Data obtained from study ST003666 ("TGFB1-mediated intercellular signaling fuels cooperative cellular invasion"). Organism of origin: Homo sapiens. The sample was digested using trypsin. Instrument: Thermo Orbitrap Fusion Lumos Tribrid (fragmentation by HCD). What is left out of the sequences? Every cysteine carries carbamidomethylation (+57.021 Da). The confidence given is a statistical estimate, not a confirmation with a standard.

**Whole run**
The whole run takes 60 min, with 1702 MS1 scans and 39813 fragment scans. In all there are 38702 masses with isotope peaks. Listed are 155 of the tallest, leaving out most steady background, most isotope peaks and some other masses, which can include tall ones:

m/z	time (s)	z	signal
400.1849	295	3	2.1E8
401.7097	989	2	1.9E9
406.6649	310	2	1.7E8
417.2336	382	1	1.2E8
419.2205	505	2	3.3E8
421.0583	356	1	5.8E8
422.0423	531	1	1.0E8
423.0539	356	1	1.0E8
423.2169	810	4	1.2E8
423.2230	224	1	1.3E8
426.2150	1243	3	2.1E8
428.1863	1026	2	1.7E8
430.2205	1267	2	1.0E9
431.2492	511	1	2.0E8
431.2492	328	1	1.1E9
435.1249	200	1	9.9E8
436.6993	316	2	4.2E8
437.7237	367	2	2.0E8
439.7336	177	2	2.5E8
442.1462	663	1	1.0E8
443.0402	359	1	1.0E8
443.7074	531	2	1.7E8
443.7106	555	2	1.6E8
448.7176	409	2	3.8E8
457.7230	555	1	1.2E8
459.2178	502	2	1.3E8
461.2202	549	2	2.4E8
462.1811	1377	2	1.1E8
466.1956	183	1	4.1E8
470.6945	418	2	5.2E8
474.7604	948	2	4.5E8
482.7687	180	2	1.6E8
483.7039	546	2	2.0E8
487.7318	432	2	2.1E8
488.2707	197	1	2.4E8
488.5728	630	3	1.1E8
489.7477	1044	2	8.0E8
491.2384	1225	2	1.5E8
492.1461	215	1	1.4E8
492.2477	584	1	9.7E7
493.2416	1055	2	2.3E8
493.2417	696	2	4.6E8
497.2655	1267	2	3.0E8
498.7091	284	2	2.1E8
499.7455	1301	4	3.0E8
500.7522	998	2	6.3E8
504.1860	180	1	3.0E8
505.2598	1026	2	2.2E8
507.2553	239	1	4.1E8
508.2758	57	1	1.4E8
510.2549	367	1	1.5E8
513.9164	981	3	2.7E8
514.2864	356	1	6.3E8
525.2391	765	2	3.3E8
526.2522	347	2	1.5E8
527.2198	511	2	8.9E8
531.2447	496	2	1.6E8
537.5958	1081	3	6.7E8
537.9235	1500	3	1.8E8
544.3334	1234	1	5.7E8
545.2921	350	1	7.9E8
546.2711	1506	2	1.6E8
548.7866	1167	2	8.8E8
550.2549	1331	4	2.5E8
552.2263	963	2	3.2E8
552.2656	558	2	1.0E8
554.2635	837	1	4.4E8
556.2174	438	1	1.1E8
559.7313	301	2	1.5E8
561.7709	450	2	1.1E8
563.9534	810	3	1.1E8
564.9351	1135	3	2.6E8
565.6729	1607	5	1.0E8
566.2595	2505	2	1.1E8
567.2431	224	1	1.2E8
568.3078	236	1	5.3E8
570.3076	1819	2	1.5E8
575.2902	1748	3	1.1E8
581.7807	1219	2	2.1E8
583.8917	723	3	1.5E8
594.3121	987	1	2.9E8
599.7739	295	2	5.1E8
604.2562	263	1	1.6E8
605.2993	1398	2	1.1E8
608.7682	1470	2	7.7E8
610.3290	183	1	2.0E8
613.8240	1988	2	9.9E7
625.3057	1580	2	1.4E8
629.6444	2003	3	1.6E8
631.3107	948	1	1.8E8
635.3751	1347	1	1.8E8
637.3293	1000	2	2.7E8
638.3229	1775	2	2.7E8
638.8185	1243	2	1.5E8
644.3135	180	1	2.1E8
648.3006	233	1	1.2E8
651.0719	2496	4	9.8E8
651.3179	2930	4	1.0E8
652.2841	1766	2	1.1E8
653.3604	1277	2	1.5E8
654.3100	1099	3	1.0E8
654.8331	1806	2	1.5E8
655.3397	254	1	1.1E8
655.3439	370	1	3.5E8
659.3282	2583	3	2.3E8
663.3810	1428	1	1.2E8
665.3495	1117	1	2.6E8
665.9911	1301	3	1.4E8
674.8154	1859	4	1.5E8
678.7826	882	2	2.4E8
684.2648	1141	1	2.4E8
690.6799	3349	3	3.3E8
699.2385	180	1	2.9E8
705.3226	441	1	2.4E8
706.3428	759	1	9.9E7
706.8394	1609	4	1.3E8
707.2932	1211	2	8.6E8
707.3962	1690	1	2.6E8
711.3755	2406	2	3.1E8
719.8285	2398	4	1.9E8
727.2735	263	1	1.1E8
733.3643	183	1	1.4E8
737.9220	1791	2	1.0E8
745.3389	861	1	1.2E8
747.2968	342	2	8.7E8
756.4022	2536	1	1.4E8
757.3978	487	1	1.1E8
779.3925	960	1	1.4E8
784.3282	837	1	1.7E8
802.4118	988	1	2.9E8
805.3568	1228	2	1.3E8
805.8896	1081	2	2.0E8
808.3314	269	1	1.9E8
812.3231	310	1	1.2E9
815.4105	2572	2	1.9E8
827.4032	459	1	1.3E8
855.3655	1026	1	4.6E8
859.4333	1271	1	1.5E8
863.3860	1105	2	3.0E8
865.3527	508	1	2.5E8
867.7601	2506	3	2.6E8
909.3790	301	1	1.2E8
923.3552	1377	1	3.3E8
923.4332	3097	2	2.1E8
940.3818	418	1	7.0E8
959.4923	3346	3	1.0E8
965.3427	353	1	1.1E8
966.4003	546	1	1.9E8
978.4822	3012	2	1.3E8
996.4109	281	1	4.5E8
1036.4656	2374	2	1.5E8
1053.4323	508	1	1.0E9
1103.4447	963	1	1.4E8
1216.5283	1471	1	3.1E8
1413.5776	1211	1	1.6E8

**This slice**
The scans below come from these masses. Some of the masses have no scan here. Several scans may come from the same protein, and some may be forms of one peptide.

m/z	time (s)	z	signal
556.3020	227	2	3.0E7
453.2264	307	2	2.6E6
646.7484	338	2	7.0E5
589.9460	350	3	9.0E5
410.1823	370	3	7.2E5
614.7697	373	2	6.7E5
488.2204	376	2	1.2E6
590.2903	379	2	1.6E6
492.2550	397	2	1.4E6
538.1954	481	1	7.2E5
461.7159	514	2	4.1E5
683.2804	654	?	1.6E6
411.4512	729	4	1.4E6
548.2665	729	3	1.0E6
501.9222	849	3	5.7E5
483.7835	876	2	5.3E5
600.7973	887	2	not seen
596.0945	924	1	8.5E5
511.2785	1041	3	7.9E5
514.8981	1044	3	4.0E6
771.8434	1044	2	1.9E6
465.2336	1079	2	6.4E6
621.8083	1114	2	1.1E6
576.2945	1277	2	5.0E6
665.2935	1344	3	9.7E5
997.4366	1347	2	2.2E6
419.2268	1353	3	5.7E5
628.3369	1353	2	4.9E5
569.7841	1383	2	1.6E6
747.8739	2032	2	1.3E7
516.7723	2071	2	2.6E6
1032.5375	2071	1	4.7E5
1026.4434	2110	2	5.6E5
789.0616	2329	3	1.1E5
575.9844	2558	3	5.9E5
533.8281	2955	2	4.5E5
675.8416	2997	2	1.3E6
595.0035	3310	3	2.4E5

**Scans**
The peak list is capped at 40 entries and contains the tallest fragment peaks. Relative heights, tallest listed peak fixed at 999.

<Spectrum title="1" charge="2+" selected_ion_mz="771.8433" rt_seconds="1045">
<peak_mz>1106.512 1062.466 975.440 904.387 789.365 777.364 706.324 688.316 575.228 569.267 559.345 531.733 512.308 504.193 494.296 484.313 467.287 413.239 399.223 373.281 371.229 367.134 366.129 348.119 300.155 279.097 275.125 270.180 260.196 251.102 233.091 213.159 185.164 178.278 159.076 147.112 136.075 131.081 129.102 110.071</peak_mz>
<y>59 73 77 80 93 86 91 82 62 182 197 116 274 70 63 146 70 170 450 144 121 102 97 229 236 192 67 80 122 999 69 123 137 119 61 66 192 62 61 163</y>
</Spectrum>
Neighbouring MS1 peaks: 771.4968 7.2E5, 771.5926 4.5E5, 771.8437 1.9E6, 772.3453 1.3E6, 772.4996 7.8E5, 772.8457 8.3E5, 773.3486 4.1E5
Match: DYSADTLAHHNDIA - highly likely
What each peak is: Imm-H 110.071 | int. SA-CO 131.081 | Imm-Y 136.075 | int. SA 159.076 | a2 251.102 | int. HH 275.125 | b2 279.097 | y3-H2O 300.155 | b3-H2O 348.119 | b3 366.129 | int. HND 367.134 | int. HHND 504.193 | y5 569.267 | y6-H2O 688.316 | y6 706.324 | y7 777.364 | y10 1106.512

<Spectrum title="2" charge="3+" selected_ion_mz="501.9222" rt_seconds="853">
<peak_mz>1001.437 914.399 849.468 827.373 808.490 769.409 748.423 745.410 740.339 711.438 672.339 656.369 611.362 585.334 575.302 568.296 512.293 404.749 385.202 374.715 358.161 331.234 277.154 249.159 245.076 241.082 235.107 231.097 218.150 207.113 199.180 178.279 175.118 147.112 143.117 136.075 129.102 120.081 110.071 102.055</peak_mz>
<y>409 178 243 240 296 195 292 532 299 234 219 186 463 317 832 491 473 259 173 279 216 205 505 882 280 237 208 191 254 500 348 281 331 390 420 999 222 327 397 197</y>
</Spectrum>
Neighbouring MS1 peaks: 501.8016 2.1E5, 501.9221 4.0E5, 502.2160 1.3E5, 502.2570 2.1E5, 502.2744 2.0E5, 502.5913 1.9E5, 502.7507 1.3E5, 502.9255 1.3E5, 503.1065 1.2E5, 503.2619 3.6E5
Match: IYILSSSGDGAQHR - almost certain
What each peak is: Imm-H 110.071 | Imm-Y 136.075 | y1 175.118 | a2 249.159 | b2 277.154 | y5 568.296 | y7 740.339 | y8 827.373 | y9 914.399 | y10 1001.437

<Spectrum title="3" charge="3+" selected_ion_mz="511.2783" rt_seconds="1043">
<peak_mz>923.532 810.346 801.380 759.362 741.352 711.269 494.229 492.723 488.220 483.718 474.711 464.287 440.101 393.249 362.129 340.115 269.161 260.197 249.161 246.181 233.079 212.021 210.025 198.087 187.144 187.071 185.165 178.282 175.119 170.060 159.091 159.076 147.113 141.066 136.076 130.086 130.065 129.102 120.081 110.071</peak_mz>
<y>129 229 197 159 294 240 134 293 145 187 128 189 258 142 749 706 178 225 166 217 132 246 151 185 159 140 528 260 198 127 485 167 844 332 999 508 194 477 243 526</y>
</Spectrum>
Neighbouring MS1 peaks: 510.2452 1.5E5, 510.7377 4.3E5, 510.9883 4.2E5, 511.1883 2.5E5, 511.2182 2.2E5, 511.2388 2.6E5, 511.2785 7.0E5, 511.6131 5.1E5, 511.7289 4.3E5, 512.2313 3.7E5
Match: ADTLAHHNDIALLK - highly likely
What each peak is: Imm-H 110.071 | y1-H2O 129.102 | y1-NH3 130.086 | y1 147.113 | a2 159.076 | b2 187.071 | y3²⁺ 187.144 | y2 260.197 | b9²⁺ 488.220 | y8 923.532

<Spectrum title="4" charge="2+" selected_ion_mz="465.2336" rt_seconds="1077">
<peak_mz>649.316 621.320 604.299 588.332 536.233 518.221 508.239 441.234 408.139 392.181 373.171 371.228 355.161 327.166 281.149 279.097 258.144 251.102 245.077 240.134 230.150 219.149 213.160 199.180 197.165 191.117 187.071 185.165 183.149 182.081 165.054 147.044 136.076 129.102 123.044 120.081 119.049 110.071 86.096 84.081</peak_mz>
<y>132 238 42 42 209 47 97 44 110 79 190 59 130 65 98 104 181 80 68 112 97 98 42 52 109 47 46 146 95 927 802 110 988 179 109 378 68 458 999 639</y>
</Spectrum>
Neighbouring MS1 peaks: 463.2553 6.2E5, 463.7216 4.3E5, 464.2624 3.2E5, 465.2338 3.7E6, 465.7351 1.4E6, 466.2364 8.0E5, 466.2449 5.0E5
Match: KEDYIVY - almost certain
What each peak is: Imm-K-NH3 84.081 | Imm-L/I 86.096 | Imm-Y 136.076 | y1 182.081 | int. IV-CO 185.165 | int. IV 213.160 | a2 230.150 | b2-H2O 240.134 | int. ED 245.077 | int. DY-CO 251.102 | b2 258.144 | int. DY 279.097 | y2 281.149 | b3-H2O 355.161 | b3 373.171 | int. DYI 392.181 | int. EDY 408.139 | a4 508.239 | b4-H2O 518.221 | b4 536.233 | a5 621.320 | b5 649.316

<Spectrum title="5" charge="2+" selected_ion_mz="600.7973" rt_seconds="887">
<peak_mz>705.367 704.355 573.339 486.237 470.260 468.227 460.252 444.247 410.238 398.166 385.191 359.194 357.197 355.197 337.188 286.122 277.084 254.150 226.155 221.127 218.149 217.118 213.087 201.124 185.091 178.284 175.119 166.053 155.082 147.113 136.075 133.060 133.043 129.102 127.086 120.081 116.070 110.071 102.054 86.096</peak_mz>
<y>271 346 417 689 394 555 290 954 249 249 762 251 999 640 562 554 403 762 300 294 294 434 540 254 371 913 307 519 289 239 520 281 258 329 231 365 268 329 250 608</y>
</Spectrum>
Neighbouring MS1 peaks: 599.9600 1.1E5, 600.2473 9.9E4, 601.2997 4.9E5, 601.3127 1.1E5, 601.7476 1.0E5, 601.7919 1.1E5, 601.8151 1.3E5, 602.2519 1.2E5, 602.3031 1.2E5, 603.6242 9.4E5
Match: DPQGVPYPEAK - almost certain
What each peak is: Imm-E 102.054 | y1-H2O 129.102 | Imm-Y 136.075 | y1 147.113 | a2 185.091 | y2-NH3 201.124 | b2 213.087 | y2 218.149 | int. GVP 254.150 | b4 398.166 | y4 444.247 | y9-NH3²⁺ 486.237 | y6 704.355

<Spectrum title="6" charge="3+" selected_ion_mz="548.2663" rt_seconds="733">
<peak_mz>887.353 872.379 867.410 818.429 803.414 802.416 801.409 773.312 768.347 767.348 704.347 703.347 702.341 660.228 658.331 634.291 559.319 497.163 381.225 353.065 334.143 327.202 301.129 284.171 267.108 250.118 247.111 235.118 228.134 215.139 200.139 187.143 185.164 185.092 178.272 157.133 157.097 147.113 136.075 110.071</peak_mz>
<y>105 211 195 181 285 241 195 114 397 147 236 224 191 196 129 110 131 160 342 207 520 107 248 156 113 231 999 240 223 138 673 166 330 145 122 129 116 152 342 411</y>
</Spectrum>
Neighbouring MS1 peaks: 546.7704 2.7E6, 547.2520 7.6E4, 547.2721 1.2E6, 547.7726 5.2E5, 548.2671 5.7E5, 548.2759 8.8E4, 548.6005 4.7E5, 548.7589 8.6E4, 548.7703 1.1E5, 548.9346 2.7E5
Match: VIYHEDDINYPHK - highly likely
What each peak is: Imm-H 110.071 | Imm-Y 136.075 | y1 147.113 | a2 185.164 | y2 284.171 | y3 381.225 | int. HEDD 497.163 | y10²⁺ 634.291 | y5 658.331 | b7 872.379

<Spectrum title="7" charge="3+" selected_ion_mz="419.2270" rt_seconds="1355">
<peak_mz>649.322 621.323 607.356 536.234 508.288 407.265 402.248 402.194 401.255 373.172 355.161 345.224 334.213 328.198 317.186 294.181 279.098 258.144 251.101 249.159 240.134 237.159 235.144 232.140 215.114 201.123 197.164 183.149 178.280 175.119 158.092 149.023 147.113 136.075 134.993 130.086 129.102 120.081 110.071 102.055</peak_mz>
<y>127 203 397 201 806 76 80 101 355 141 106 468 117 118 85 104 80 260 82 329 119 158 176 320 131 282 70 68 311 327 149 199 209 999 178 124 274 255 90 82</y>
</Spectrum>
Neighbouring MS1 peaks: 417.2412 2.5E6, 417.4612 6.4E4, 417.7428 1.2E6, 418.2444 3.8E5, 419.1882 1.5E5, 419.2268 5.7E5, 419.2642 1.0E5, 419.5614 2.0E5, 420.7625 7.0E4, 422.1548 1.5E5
Against scan 4, this peptide measures about 326.21 Da heavier. Recurring here: that scan's b2, b3, b4 and b5. Shifted by that mass: that scan's y1 to 508.288 (y4 here), y2 to 607.356 (y5 here).
Match: KEDYIVYLGR - almost certain
What each peak is: Imm-E 102.055 | Imm-Y 136.075 | y1-NH3 158.092 | y1 175.119 | y2-NH3 215.114 | y2 232.140 | b2-H2O 240.134 | int. DY-CO 251.101 | b2 258.144 | int. DY 279.098 | y3-NH3 328.198 | y3 345.224 | b3-H2O 355.161 | b3 373.172 | y4 508.288 | b4 536.234 | y5 607.356 | a5 621.323 | b5 649.322

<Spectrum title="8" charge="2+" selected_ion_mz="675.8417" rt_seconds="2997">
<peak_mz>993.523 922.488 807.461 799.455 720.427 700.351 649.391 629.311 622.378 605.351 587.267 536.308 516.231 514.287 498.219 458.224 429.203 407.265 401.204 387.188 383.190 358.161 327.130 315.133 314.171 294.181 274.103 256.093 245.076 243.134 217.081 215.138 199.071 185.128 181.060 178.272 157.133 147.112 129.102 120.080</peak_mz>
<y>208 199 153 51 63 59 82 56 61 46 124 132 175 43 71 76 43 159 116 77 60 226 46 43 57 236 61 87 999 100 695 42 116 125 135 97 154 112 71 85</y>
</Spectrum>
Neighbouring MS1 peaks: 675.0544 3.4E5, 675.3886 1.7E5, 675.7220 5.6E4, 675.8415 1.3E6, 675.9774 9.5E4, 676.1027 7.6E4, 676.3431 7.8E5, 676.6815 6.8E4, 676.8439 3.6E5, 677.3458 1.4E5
Match: DELADSALEIFK - almost certain
What each peak is: Imm-F 120.080 | y1-H2O 129.102 | y1 147.112 | int. LA-CO 157.133 | int. LA 185.128 | int. EL-CO 215.138 | a2 217.081 | int. EL 243.134 | b2 245.076 | int. ADS-H2O 256.093 | int. ADS 274.103 | y2 294.181 | int. ELA 314.171 | b3 358.161 | int. LADS 387.188 | int. SALE 401.204 | y3 407.265 | y4 536.308 | y5 649.391 | y6 720.427 | y7 807.461 | y8 922.488 | y9 993.523

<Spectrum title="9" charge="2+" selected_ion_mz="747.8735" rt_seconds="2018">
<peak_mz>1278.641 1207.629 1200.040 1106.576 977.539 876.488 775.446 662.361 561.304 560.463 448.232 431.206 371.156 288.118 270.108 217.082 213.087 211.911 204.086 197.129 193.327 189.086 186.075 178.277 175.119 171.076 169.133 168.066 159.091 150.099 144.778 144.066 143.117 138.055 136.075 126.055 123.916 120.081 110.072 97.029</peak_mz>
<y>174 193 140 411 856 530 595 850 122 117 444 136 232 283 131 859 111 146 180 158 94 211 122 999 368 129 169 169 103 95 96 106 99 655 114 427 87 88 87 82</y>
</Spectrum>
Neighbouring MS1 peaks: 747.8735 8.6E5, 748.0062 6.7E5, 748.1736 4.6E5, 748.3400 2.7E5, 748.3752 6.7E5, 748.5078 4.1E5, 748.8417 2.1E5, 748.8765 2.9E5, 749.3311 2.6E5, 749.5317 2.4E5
Match: TDATETTITISWR - almost certain
What each peak is: Imm-W 159.091 | y1 175.119 | a2 189.086 | b2 217.082 | b3-H2O 270.108 | b3 288.118 | b4-H2O 371.156 | y3-NH3 431.206 | y3 448.232 | y5 662.361 | y6 775.446 | y7 876.488 | y8 977.539 | y9 1106.576 | y10 1207.629

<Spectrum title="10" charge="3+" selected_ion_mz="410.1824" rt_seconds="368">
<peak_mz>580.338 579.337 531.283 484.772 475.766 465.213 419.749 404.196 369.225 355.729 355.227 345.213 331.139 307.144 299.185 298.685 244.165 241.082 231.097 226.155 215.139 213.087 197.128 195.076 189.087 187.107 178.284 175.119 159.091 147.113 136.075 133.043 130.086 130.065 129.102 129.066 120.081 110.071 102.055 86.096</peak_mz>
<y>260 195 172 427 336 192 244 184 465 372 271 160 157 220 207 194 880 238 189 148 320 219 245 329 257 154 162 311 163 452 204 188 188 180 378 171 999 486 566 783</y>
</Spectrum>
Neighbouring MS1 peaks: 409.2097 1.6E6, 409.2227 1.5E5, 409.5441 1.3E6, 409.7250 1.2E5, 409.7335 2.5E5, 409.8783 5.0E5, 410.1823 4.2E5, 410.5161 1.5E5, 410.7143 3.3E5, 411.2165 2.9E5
Match: NIHWCNCPK - more likely than not
What each peak is: Imm-L/I 86.096 | Imm-H 110.071 | y1-H2O 129.102 | y1-NH3 130.086 | Imm-C(cam) 133.043 | y1 147.113 | Imm-W 159.091 | y2-H2O 226.155 | y2 244.165 | y3 404.196

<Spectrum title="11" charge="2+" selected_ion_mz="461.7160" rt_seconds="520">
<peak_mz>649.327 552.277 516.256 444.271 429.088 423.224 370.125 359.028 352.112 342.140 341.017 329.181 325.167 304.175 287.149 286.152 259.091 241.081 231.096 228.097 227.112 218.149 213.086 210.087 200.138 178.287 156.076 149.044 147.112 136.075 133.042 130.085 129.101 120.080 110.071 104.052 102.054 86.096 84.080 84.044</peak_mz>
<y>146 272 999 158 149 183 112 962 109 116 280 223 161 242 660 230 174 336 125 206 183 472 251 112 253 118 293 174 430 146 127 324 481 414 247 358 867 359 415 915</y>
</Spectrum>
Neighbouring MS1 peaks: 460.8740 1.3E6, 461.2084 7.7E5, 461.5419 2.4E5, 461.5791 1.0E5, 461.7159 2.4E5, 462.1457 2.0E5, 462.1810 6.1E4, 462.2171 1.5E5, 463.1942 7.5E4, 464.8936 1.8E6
Match: DGTPPIDAH - highly likely
What each peak is: Imm-L/I 86.096 | Imm-H 110.071 | y1 156.076 | y2 227.112 | y6²⁺ 325.167 | y3 342.140 | y5 552.277 | y6 649.327

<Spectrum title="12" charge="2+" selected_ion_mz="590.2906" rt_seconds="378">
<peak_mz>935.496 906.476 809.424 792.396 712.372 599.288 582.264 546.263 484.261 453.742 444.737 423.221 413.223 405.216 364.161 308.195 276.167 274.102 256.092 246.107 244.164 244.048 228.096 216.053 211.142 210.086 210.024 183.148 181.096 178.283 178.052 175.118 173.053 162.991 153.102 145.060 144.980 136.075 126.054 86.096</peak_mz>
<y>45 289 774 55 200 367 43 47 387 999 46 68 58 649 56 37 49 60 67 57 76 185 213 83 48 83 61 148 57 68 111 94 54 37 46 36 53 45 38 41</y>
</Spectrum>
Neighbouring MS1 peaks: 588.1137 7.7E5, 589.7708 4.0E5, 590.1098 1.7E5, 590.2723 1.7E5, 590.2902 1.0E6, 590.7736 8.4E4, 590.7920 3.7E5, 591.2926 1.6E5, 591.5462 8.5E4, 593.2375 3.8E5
Compared with scan 11, the neutral mass is about 257.15 Da heavier. Moved by the same mass: scan 11's y1 to 413.223 (y3 here), y2 to 484.261 (y4 here), y3 to 599.288 (y5 here), y5 to 809.424 (y7 here), y6 to 906.476 (y8 here).
Match: DGTPPIDAHTR - almost certain
What each peak is: Imm-L/I 86.096 | a2 145.060 | b2 173.053 | y1 175.118 | int. PI-CO 183.148 | int. PI 211.142 | a3 246.107 | b3-H2O 256.092 | b3 274.102 | y2 276.167 | int. PPI 308.195 | y7²⁺ 405.216 | y3 413.223 | int. PPID 423.221 | y8-H2O²⁺ 444.737 | y8²⁺ 453.742 | y4 484.261 | y5-NH3 582.264 | y5 599.288 | y6 712.372 | y7-NH3 792.396 | y7 809.424 | y8 906.476

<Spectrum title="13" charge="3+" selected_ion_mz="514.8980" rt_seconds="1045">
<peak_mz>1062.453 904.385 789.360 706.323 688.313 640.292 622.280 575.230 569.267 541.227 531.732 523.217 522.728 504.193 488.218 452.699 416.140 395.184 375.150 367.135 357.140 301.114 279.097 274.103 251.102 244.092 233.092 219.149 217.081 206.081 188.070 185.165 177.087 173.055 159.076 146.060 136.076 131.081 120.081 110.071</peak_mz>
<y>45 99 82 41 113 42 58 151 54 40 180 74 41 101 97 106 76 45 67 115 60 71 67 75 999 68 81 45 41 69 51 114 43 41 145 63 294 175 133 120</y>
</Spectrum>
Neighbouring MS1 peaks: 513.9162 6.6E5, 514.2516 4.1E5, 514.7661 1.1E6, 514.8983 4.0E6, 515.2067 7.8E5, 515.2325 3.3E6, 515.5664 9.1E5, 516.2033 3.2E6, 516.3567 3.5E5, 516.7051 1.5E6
The same neutral mass as scan 1, in a different charge state and at about the same time. Shared peaks include that scan's b2, y5 and y6.
Match: DYSADTLAHHNDIA - about even
What each peak is: Imm-H 110.071 | Imm-Y 136.076 | a2 251.102 | int. SAD 274.103 | b2 279.097 | int. HND 367.135 | int. SADT 375.150 | int. HHND 504.193 | y5 569.267 | y6-H2O 688.313 | y6 706.323

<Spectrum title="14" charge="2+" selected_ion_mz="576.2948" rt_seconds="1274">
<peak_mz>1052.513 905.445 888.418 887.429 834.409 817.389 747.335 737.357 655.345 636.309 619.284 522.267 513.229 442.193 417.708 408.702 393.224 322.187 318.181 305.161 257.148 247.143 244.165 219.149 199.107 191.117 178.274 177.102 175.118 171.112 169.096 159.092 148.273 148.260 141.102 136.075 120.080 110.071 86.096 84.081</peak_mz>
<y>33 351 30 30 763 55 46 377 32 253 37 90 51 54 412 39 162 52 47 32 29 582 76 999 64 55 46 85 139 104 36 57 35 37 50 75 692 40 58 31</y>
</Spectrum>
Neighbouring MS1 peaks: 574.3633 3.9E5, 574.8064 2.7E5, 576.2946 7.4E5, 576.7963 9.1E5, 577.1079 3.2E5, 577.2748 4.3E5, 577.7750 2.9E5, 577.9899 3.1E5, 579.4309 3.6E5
Match: VFAPTNEAFR - almost certain
What each peak is: Imm-F 120.080 | int. AP-CO 141.102 | int. AP 169.096 | int. PT-CO 171.112 | y1 175.118 | int. PT 199.107 | a2 219.149 | b2 247.143 | y2-NH3 305.161 | b3 318.181 | y2 322.187 | y3 393.224 | y7-H2O²⁺ 408.702 | y7²⁺ 417.708 | int. PTNE 442.193 | int. PTNEA 513.229 | y4 522.267 | y5-NH3 619.284 | y5 636.309 | y6 737.357 | y7-NH3 817.389 | y7 834.409 | y8-H2O 887.429 | y8-NH3 888.418 | y8 905.445 | y9 1052.513

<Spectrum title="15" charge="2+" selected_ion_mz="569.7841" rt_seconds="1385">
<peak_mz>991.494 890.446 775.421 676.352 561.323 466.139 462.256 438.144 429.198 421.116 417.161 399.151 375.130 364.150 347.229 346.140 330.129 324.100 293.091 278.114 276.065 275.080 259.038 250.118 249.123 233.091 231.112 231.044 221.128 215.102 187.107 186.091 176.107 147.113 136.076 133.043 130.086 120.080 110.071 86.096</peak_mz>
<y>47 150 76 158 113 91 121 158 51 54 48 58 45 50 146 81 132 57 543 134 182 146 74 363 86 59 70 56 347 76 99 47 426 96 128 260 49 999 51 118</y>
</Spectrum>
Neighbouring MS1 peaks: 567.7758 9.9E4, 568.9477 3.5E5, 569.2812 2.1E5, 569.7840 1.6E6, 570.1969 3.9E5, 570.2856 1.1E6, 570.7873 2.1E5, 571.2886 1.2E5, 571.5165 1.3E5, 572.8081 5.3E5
Match: FTDVDVDSIK - almost certain
What each peak is: Imm-L/I 86.096 | Imm-F 120.080 | y1-NH3 130.086 | y1 147.113 | int. DV-CO 187.107 | int. DV 215.102 | a2 221.128 | b2-H2O 231.112 | b2 249.123 | int. DVD 330.129 | b3-H2O 346.140 | y3 347.229 | b3 364.150 | int. DVDS 417.161 | int. DVDV 429.198 | y4 462.256 | y5 561.323 | y6 676.352 | y7 775.421 | y8 890.446 | y9 991.494

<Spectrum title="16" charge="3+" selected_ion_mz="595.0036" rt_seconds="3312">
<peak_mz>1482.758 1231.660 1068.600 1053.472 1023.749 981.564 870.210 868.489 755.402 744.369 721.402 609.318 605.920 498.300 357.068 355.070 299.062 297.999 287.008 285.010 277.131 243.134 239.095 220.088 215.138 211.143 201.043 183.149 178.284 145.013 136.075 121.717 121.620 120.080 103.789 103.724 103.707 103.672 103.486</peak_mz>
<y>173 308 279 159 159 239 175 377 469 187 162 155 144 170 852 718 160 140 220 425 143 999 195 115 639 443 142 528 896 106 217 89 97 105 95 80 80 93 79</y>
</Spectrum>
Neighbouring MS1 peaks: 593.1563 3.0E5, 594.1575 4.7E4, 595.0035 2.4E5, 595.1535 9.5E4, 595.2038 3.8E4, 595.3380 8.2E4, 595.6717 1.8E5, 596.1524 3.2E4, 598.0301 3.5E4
Match: IEVPLYSLLEQTHLK - almost certain
What each peak is: Imm-Y 136.075 | a2 215.138 | b2 243.134 | y4 498.300 | y12²⁺ 721.402 | y6 755.402 | y7 868.489 | y8 981.564 | y9 1068.600 | y10 1231.660

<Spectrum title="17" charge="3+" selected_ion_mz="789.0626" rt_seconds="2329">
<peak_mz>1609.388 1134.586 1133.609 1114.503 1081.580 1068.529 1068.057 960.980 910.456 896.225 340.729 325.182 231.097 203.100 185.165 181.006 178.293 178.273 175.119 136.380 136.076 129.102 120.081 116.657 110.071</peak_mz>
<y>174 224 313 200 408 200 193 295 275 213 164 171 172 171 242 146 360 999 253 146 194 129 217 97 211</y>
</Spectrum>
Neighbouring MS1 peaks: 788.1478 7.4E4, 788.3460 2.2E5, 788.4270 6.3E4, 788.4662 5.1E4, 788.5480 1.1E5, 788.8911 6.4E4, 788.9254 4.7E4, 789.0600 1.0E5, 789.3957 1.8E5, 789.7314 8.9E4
Match: TETITGFQVDAVPANGQTPIQR, carrying a sodium ion in place of a proton (+21.982 Da) at an undetermined site - about even
What each peak is: Imm-F 120.081 | y1 175.119 | a2 203.100 | b2 231.097 | y17²⁺ 910.456 | y18²⁺ 960.980 | y10 1081.580 | b10 1114.503

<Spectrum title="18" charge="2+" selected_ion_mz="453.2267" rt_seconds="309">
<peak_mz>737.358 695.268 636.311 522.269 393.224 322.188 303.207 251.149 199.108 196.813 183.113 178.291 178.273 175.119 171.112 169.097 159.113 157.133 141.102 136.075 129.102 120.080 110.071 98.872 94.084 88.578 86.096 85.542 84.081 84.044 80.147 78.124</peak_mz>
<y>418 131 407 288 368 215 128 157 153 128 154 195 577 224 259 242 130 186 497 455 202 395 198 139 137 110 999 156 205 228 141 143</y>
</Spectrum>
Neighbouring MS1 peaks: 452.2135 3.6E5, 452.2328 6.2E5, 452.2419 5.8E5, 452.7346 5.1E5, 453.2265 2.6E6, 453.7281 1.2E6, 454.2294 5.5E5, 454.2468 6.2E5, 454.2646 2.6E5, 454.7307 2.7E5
Relative to scan 14, this peptide measures about 246.14 Da lighter. Shared peaks include scan 14's y1, y2, y3, y4, y5 and y6.
Match: APTNEAFR - almost certain
What each peak is: Imm-E-H2O 84.044 | Imm-F 120.080 | a2 141.102 | b2 169.097 | y1 175.119 | y2 322.188 | y3 393.224 | y4 522.269 | y5 636.311 | y6 737.358

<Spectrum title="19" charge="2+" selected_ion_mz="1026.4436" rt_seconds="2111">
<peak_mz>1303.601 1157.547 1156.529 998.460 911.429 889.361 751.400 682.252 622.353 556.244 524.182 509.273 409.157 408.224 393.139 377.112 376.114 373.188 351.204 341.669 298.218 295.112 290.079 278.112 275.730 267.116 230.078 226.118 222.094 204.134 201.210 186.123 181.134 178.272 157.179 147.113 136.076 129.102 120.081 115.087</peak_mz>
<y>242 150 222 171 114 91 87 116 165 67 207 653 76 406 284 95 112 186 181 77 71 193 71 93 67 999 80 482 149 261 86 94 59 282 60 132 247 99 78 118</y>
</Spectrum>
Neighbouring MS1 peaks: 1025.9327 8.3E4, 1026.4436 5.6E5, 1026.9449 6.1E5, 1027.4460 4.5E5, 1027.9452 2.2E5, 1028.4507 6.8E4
Match: MYNDPQFGTSCEITGFGK - almost certain
What each peak is: Imm-F 120.081 | y1-H2O 129.102 | Imm-Y 136.076 | y1 147.113 | y2-H2O 186.123 | y2 204.134 | int. PQ 226.118 | int. ND 230.078 | a2 267.116 | int. YN 278.112 | int. CE 290.079 | b2 295.112 | y3 351.204 | int. PQF 373.188 | int. SCE 377.112 | int. YND 393.139 | y4 408.224 | b3 409.157 | y5 509.273 | b4 524.182 | y6 622.353 | y7 751.400 | y8 911.429 | y9 998.460 | y11 1156.529 | y12 1303.601

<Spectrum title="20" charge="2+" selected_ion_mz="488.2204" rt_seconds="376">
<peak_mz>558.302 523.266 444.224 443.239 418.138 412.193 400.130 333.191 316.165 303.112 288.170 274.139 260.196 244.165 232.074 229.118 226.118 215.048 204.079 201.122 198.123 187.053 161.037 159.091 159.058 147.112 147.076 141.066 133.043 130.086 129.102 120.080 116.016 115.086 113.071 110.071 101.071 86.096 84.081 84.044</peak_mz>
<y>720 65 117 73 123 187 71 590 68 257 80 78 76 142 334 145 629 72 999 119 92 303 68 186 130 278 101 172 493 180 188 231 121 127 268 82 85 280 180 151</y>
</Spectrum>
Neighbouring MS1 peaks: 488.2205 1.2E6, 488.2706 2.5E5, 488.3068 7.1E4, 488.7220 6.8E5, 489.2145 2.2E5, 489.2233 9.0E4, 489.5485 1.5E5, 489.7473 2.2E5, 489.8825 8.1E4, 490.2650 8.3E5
Match: CAADPQWK - almost certain
What each peak is: Imm-Q-NH3 84.044 | Imm-K-NH3 84.081 | Imm-Q 101.071 | y1-H2O 129.102 | y1-NH3 130.086 | a1 133.043 | y1 147.112 | Imm-W 159.091 | int. PQ-CO 198.123 | a2 204.079 | int. PQ 226.118 | b2 232.074 | b3 303.112 | y2-NH3 316.165 | y2 333.191 | b4-H2O 400.130 | b4 418.138 | y3-H2O 443.239 | y3-NH3 444.224 | y4 558.302

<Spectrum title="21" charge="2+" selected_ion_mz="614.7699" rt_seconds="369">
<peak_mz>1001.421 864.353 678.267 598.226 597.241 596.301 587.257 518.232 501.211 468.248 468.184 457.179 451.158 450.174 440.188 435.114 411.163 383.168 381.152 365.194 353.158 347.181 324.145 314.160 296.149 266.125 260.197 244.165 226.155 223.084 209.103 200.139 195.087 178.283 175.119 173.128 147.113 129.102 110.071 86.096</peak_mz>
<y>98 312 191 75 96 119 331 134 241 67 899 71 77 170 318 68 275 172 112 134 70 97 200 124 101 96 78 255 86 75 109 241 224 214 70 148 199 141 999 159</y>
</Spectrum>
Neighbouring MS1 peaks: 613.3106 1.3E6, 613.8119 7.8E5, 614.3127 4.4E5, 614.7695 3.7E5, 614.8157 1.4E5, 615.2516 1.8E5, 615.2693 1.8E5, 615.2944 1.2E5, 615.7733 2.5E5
Match: NIHWCNCPK - almost certain
What each peak is: Imm-L/I 86.096 | Imm-H 110.071 | y1-H2O 129.102 | y1 147.113 | a2 200.139 | y2-H2O 226.155 | y2 244.165 | int. HW-CO 296.149 | int. HW 324.145 | b3-H2O 347.181 | b3 365.194 | int. CNC 435.114 | y7²⁺ 501.211 | y4 518.232 | y5 678.267 | y6 864.353 | y7 1001.421

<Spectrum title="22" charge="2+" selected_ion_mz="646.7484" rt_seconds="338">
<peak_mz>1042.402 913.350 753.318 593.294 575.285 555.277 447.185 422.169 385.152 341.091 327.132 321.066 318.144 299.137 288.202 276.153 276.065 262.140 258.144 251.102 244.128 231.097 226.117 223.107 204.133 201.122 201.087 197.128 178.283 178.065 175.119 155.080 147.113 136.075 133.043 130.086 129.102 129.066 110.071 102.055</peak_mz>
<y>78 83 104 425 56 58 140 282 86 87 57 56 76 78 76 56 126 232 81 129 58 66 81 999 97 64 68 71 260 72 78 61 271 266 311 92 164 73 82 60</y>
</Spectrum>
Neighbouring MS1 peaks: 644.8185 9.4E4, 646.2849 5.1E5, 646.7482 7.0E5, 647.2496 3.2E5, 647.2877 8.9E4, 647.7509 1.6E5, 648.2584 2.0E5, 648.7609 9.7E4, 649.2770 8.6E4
Match: SYECCPGYEK - almost certain
What each peak is: Imm-E 102.055 | y1-H2O 129.102 | y1-NH3 130.086 | Imm-C(cam) 133.043 | Imm-Y 136.075 | y1 147.113 | int. PG 155.080 | a2 223.107 | b2 251.102 | y2-H2O 258.144 | y2 276.153 | int. PGY 318.144 | int. CC 321.066 | int. PGYE 447.185 | y5-H2O 575.285 | y5 593.294 | y6 753.318 | y7 913.350 | y8 1042.402

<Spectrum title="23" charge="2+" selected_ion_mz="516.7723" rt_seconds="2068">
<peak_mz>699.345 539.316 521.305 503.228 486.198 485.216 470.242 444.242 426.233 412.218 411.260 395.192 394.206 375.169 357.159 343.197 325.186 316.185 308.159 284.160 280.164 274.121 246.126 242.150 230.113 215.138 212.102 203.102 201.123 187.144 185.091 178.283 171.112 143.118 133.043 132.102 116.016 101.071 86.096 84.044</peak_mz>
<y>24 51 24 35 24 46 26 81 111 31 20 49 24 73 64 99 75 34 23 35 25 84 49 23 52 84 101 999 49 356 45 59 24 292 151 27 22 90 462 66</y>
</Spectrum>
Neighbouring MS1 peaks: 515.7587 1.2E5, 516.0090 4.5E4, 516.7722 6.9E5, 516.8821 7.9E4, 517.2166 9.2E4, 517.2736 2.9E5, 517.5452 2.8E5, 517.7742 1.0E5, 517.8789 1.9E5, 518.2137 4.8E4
Match: TIQTICLPS - almost certain
What each peak is: Imm-Q-NH3 84.044 | Imm-L/I 86.096 | Imm-Q 101.071 | Imm-C(cam) 133.043 | y2-H2O 185.091 | a2 187.144 | y2 203.102 | int. QT-H2O 212.102 | b2 215.138 | int. QT 230.113 | int. IQ 242.150 | int. IC-CO 246.126 | int. IC 274.121 | y3 316.185 | b3-H2O 325.186 | b3 343.197 | int. TIC-H2O 357.159 | int. TIC 375.169 | b4-H2O 426.233 | b4 444.242 | int. QTIC 503.228 | b5-H2O 539.316 | b6-H2O 699.345

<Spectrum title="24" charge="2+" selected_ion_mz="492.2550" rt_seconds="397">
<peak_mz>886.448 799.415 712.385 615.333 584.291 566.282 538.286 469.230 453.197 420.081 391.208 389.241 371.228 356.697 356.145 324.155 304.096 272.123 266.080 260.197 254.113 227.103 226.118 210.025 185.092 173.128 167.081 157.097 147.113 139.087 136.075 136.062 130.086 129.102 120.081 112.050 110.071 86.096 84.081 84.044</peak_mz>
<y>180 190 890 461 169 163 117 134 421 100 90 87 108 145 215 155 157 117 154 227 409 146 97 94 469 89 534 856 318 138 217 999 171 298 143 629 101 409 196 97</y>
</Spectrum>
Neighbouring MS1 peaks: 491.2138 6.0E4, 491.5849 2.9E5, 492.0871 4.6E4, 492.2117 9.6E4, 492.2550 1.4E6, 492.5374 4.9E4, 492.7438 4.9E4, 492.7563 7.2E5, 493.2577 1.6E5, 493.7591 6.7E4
Match: PSSPPEELK - almost certain
What each peak is: Imm-E-H2O 84.044 | Imm-K-NH3 84.081 | Imm-L/I 86.096 | y1-H2O 129.102 | y1-NH3 130.086 | y1 147.113 | a2 157.097 | b2-H2O 167.081 | b2 185.092 | int. PE 227.103 | b3-H2O 254.113 | y2 260.197 | b3 272.123 | int. PPE 324.155 | int. PEE 356.145 | y6²⁺ 356.697 | y3-H2O 371.228 | y3 389.241 | y7-H2O²⁺ 391.208 | int. PPEE 453.197 | int. PEEL 469.230 | int. PPEEL 566.282 | y5 615.333 | y6 712.385 | y7 799.415 | y8 886.448

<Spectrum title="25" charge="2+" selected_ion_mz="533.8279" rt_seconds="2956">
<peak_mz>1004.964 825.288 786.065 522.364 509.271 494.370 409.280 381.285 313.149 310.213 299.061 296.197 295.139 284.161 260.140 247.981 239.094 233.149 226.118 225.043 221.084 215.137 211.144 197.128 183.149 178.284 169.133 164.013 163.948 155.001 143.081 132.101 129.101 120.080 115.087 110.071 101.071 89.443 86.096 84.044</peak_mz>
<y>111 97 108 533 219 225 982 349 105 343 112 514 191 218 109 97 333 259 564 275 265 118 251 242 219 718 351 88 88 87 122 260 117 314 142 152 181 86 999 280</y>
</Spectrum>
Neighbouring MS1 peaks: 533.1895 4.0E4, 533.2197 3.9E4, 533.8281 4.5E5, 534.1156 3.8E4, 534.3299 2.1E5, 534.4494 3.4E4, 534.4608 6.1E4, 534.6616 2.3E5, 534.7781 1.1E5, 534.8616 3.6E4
Match: LPVVLPQSTL - almost certain
What each peak is: Imm-Q-NH3 84.044 | Imm-L/I 86.096 | Imm-Q 101.071 | y1 132.101 | a2 183.149 | b2 211.144 | y2-H2O 215.137 | y2 233.149 | int. PQS-H2O 295.139 | int. PVV 296.197 | b3 310.213 | int. PQS 313.149 | a4 381.285 | b4 409.280 | a5 494.370 | b5 522.364

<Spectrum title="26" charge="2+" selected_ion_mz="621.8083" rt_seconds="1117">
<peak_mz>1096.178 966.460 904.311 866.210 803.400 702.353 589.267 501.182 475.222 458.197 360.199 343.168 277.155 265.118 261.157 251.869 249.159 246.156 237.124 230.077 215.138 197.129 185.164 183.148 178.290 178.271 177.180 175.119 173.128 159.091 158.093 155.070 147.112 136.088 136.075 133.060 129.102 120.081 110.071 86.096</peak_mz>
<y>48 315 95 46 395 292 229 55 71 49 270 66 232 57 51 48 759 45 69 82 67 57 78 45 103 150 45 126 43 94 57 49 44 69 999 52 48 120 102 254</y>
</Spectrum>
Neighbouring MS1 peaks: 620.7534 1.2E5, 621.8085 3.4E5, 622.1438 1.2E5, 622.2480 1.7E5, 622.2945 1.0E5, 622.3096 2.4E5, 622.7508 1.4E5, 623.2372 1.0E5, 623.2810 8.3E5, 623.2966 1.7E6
Match: YLYTLNDNAR - almost certain
What each peak is: Imm-L/I 86.096 | Imm-Y 136.075 | y1-NH3 158.093 | y1 175.119 | int. TL-H2O 197.129 | int. TL 215.138 | int. ND 230.077 | int. YT-CO 237.124 | y2 246.156 | a2 249.159 | int. YT 265.118 | b2 277.155 | y3-NH3 343.168 | y3 360.199 | y4-NH3 458.197 | y4 475.222 | y5 589.267 | y6 702.353 | y7 803.400 | y8 966.460

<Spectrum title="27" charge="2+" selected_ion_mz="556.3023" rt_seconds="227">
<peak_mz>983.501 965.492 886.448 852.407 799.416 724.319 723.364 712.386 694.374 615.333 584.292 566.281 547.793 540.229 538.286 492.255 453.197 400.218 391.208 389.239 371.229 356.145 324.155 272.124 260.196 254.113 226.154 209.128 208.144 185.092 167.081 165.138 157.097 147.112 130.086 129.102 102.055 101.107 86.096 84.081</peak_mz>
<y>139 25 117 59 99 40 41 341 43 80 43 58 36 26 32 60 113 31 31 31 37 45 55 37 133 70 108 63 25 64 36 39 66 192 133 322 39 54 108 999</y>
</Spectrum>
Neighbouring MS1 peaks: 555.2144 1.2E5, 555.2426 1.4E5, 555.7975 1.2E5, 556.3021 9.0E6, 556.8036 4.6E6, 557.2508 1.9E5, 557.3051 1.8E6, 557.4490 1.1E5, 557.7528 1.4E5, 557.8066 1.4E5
Against scan 24, the neutral mass is about 128.09 Da heavier. Shared peaks include that scan's y1, y2, y3, y5, y6, y7 and y8. Moved by the same mass: scan 24's b3 to 400.218 (b4 here).
Match: KPSSPPEELK - almost certain
What each peak is: Imm-K-NH3 84.081 | Imm-L/I 86.096 | a1 101.107 | Imm-E 102.055 | y1-H2O 129.102 | y1-NH3 130.086 | y1 147.112 | int. PS-CO 157.097 | int. PS-H2O 167.081 | int. PS 185.092 | b2-H2O 208.144 | b2-NH3 209.128 | b2 226.154 | int. PSS-H2O 254.113 | y2 260.196 | int. PSS 272.124 | int. PPE 324.155 | int. PEE 356.145 | y3-H2O 371.229 | y3 389.239 | y7-H2O²⁺ 391.208 | b4 400.218 | int. PPEE 453.197 | y9²⁺ 492.255 | prec-NH3²⁺ 547.793 | int. PPEEL 566.281 | y5 615.333 | y6-H2O 694.374 | y6 712.386 | b7 723.364 | y7 799.416 | b8 852.407 | y8 886.448 | b9 965.492 | y9 983.501

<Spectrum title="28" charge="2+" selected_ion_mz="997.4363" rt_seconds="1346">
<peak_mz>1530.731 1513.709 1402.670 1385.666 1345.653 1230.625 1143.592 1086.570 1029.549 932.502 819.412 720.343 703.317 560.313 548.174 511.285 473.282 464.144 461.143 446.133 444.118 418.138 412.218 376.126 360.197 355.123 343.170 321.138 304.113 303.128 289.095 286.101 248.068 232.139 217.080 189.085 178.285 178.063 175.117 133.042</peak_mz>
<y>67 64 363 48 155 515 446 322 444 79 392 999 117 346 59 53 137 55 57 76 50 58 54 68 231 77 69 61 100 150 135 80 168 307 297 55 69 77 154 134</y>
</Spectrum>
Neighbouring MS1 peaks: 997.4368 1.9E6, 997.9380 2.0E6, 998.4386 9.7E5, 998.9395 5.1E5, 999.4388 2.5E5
Match: TDSCQGDSGGPLVCSLQGR - almost certain
What each peak is: Imm-C(cam) 133.042 | y1 175.117 | a2 189.085 | b2 217.080 | y2 232.139 | int. SC 248.068 | b3-H2O 286.101 | int. CQ 289.095 | b3 304.113 | y3-NH3 343.170 | y3 360.197 | int. SCQ 376.126 | b4-H2O 446.133 | int. CQGD 461.143 | b4 464.144 | y4 473.282 | y5 560.313 | y6-NH3 703.317 | y6 720.343 | y7 819.412 | y8 932.502 | y9 1029.549 | y10 1086.570 | y11 1143.592 | y12 1230.625 | y13 1345.653 | y14 1402.670 | y15-NH3 1513.709 | y15 1530.731

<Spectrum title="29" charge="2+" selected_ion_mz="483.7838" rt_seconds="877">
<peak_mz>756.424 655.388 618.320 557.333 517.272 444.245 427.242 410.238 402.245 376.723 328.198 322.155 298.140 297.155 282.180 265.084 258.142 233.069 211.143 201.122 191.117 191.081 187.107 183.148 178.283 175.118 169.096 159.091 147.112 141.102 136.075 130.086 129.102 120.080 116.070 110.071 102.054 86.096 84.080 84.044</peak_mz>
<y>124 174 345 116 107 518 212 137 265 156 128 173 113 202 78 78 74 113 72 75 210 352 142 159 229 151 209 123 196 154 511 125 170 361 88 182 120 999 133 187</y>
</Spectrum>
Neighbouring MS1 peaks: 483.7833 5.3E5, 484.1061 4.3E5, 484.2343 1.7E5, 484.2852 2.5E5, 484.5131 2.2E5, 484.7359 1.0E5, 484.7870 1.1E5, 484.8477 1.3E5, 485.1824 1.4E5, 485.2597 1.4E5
Match: LPAQLPAEK - almost certain
What each peak is: Imm-E-H2O 84.044 | Imm-K-NH3 84.080 | Imm-L/I 86.096 | Imm-E 102.054 | y1-H2O 129.102 | y1-NH3 130.086 | y1 147.112 | a2 183.148 | b2 211.143 | y2-H2O 258.142 | b3 282.180 | int. PAQ 297.155 | int. PAE 298.140 | b4 410.238 | y8²⁺ 427.242 | y4 444.245 | y5 557.333 | y7 756.424

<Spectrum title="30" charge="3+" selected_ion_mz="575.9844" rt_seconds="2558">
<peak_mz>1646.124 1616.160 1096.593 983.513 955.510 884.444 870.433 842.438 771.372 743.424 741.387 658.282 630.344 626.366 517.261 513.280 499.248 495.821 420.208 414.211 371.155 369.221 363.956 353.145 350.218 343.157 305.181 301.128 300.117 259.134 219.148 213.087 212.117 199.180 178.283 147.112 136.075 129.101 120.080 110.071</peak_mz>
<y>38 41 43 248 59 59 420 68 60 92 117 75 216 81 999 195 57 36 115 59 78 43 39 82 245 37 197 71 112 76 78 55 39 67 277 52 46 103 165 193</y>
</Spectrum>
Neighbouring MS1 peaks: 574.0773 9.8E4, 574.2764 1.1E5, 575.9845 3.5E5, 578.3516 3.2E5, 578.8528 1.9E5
Match: VIHYIDELLIPDSAK - almost certain
What each peak is: Imm-H 110.071 | y1-H2O 129.101 | Imm-Y 136.075 | y1 147.112 | int. PD 213.087 | y5²⁺ 259.134 | int. PDS 300.117 | int. HY 301.128 | y3 305.181 | b3 350.218 | int. PDSA 371.155 | int. IHY 414.211 | y4 420.208 | y5-H2O 499.248 | b4 513.280 | y5 517.261 | b5 626.366 | y6 630.344 | b6 741.387 | y7 743.424 | a7 842.438 | b7 870.433 | b8 983.513 | b9 1096.593

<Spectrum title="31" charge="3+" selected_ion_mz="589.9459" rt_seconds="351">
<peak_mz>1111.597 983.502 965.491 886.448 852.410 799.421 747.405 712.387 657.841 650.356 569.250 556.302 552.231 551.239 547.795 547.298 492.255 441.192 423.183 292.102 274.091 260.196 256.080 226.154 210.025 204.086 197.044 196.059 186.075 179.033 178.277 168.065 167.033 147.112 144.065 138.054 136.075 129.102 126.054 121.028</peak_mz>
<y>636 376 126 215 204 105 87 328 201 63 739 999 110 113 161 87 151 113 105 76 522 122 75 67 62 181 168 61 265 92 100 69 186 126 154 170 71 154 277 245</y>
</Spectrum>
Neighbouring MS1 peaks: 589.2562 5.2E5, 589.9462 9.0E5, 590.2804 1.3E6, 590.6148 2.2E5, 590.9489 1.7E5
Match: KPSSPPEELK plus O-linked sugar of composition HexNAc1Hex1NeuAc1 (+656.228 Da), site not determined - highly likely
What each peak is: y1-H2O 129.102 | HexNAc fragment oxonium 138.054 | HexNAc fragment oxonium 144.065 | y1 147.112 | HexNAc-2H2O oxonium 168.065 | HexNAc-H2O oxonium 186.075 | HexNAc oxonium 204.086 | b2 226.154 | y2 260.196 | NeuAc-H2O oxonium 274.091 | NeuAc oxonium 292.102 | y9²⁺ 492.255 | Y0²⁺ 556.302 | Y1²⁺ 657.841 | y6 712.387 | y7 799.421 | b8 852.410 | y8 886.448 | b9 965.491 | y9 983.502 | Y0 1111.597

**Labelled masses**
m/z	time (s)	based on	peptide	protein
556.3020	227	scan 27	KPSSPPEELK	PLAU
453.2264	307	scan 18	APTNEAFR	TGFBI
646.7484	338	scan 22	SYECCPGYEK	TGFBI
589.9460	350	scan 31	KPSSPPEELK with O-linked sugar of composition HexNAc1Hex1NeuAc1 (+656.228 Da) (unlocalised)	PLAU
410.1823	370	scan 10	NIHWCNCPK (uncertain)	PLAU, if the peptide is right
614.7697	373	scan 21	NIHWCNCPK	PLAU
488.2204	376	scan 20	CAADPQWK	PLAU
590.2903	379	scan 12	DGTPPIDAHTR	TGFBI
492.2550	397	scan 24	PSSPPEELK	PLAU
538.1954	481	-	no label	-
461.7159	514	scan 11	DGTPPIDAH	TGFBI
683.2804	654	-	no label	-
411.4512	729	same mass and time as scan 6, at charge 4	VIYHEDDINYPHK	ADAM10
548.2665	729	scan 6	VIYHEDDINYPHK	ADAM10
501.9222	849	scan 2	IYILSSSGDGAQHR	PRSS23
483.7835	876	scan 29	LPAQLPAEK	ECM1
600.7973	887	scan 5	DPQGVPYPEAK	HSPH1
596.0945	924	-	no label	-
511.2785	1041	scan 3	ADTLAHHNDIALLK	PLAU
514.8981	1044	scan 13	DYSADTLAHHNDIA (uncertain)	PLAU, if the peptide is right
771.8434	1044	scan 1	DYSADTLAHHNDIA	PLAU
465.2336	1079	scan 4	KEDYIVY	PLAU
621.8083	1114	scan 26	YLYTLNDNAR	FN1
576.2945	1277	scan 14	VFAPTNEAFR	TGFBI
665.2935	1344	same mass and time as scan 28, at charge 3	TDSCQGDSGGPLVCSLQGR	PLAU
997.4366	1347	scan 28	TDSCQGDSGGPLVCSLQGR	PLAU
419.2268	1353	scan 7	KEDYIVYLGR	PLAU
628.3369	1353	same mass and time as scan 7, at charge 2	KEDYIVYLGR	PLAU
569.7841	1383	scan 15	FTDVDVDSIK	FN1
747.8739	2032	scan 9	TDATETTITISWR	FN1
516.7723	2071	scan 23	TIQTICLPS	PLAU
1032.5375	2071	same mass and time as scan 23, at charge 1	TIQTICLPS	PLAU
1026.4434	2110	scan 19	MYNDPQFGTSCEITGFGK	PLAU
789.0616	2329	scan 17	TETITGFQVDAVPANGQTPIQR with a sodium ion in place of a proton (+21.982 Da); the site is not settled (only a guess)	FN1, if the peptide is right
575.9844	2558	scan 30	VIHYIDELLIPDSAK	TGFBI
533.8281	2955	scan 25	LPVVLPQSTL	PRSS23
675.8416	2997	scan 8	DELADSALEIFK	TGFBI
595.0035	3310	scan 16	IEVPLYSLLEQTHLK	HSPH1

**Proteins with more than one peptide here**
- Scans 1, 3, 4, 7, 19, 20, 21, 23, 24, 27, 28 and 31: 11 peptides of Urokinase-type plasminogen activator (PLAU, P00749). These scans cover residues 47-55, 156-165, 232-241, 264-280, 294-320 and 361-387 of its 431 residues. Scans 10 and 13 may belong here too.
- Scans 2 and 25: 2 peptides of Serine protease 23 (PRSS23, O95084). These scans cover residues 37-46 and 103-116 of its 383 residues.
- Scans 5 and 16: 2 peptides of Heat shock protein 105 kDa (HSPH1, Q92598). These scans cover residues 317-331 and 448-458 of its 858 residues.
- Scans 8, 11, 12, 14, 18, 22 and 30: 7 peptides of Transforming growth factor-beta-induced protein ig-h3 (TGFBI, Q15582). These scans cover residues 81-90, 363-377, 422-432, 539-548 and 644-655 of its 683 residues.
- Scans 9, 15 and 26: 3 peptides of Fibronectin (FN1, P02751). These scans cover residues 1731-1740, 1914-1926 and 1973-1982 of its 2477 residues. Scan 17 may belong here too.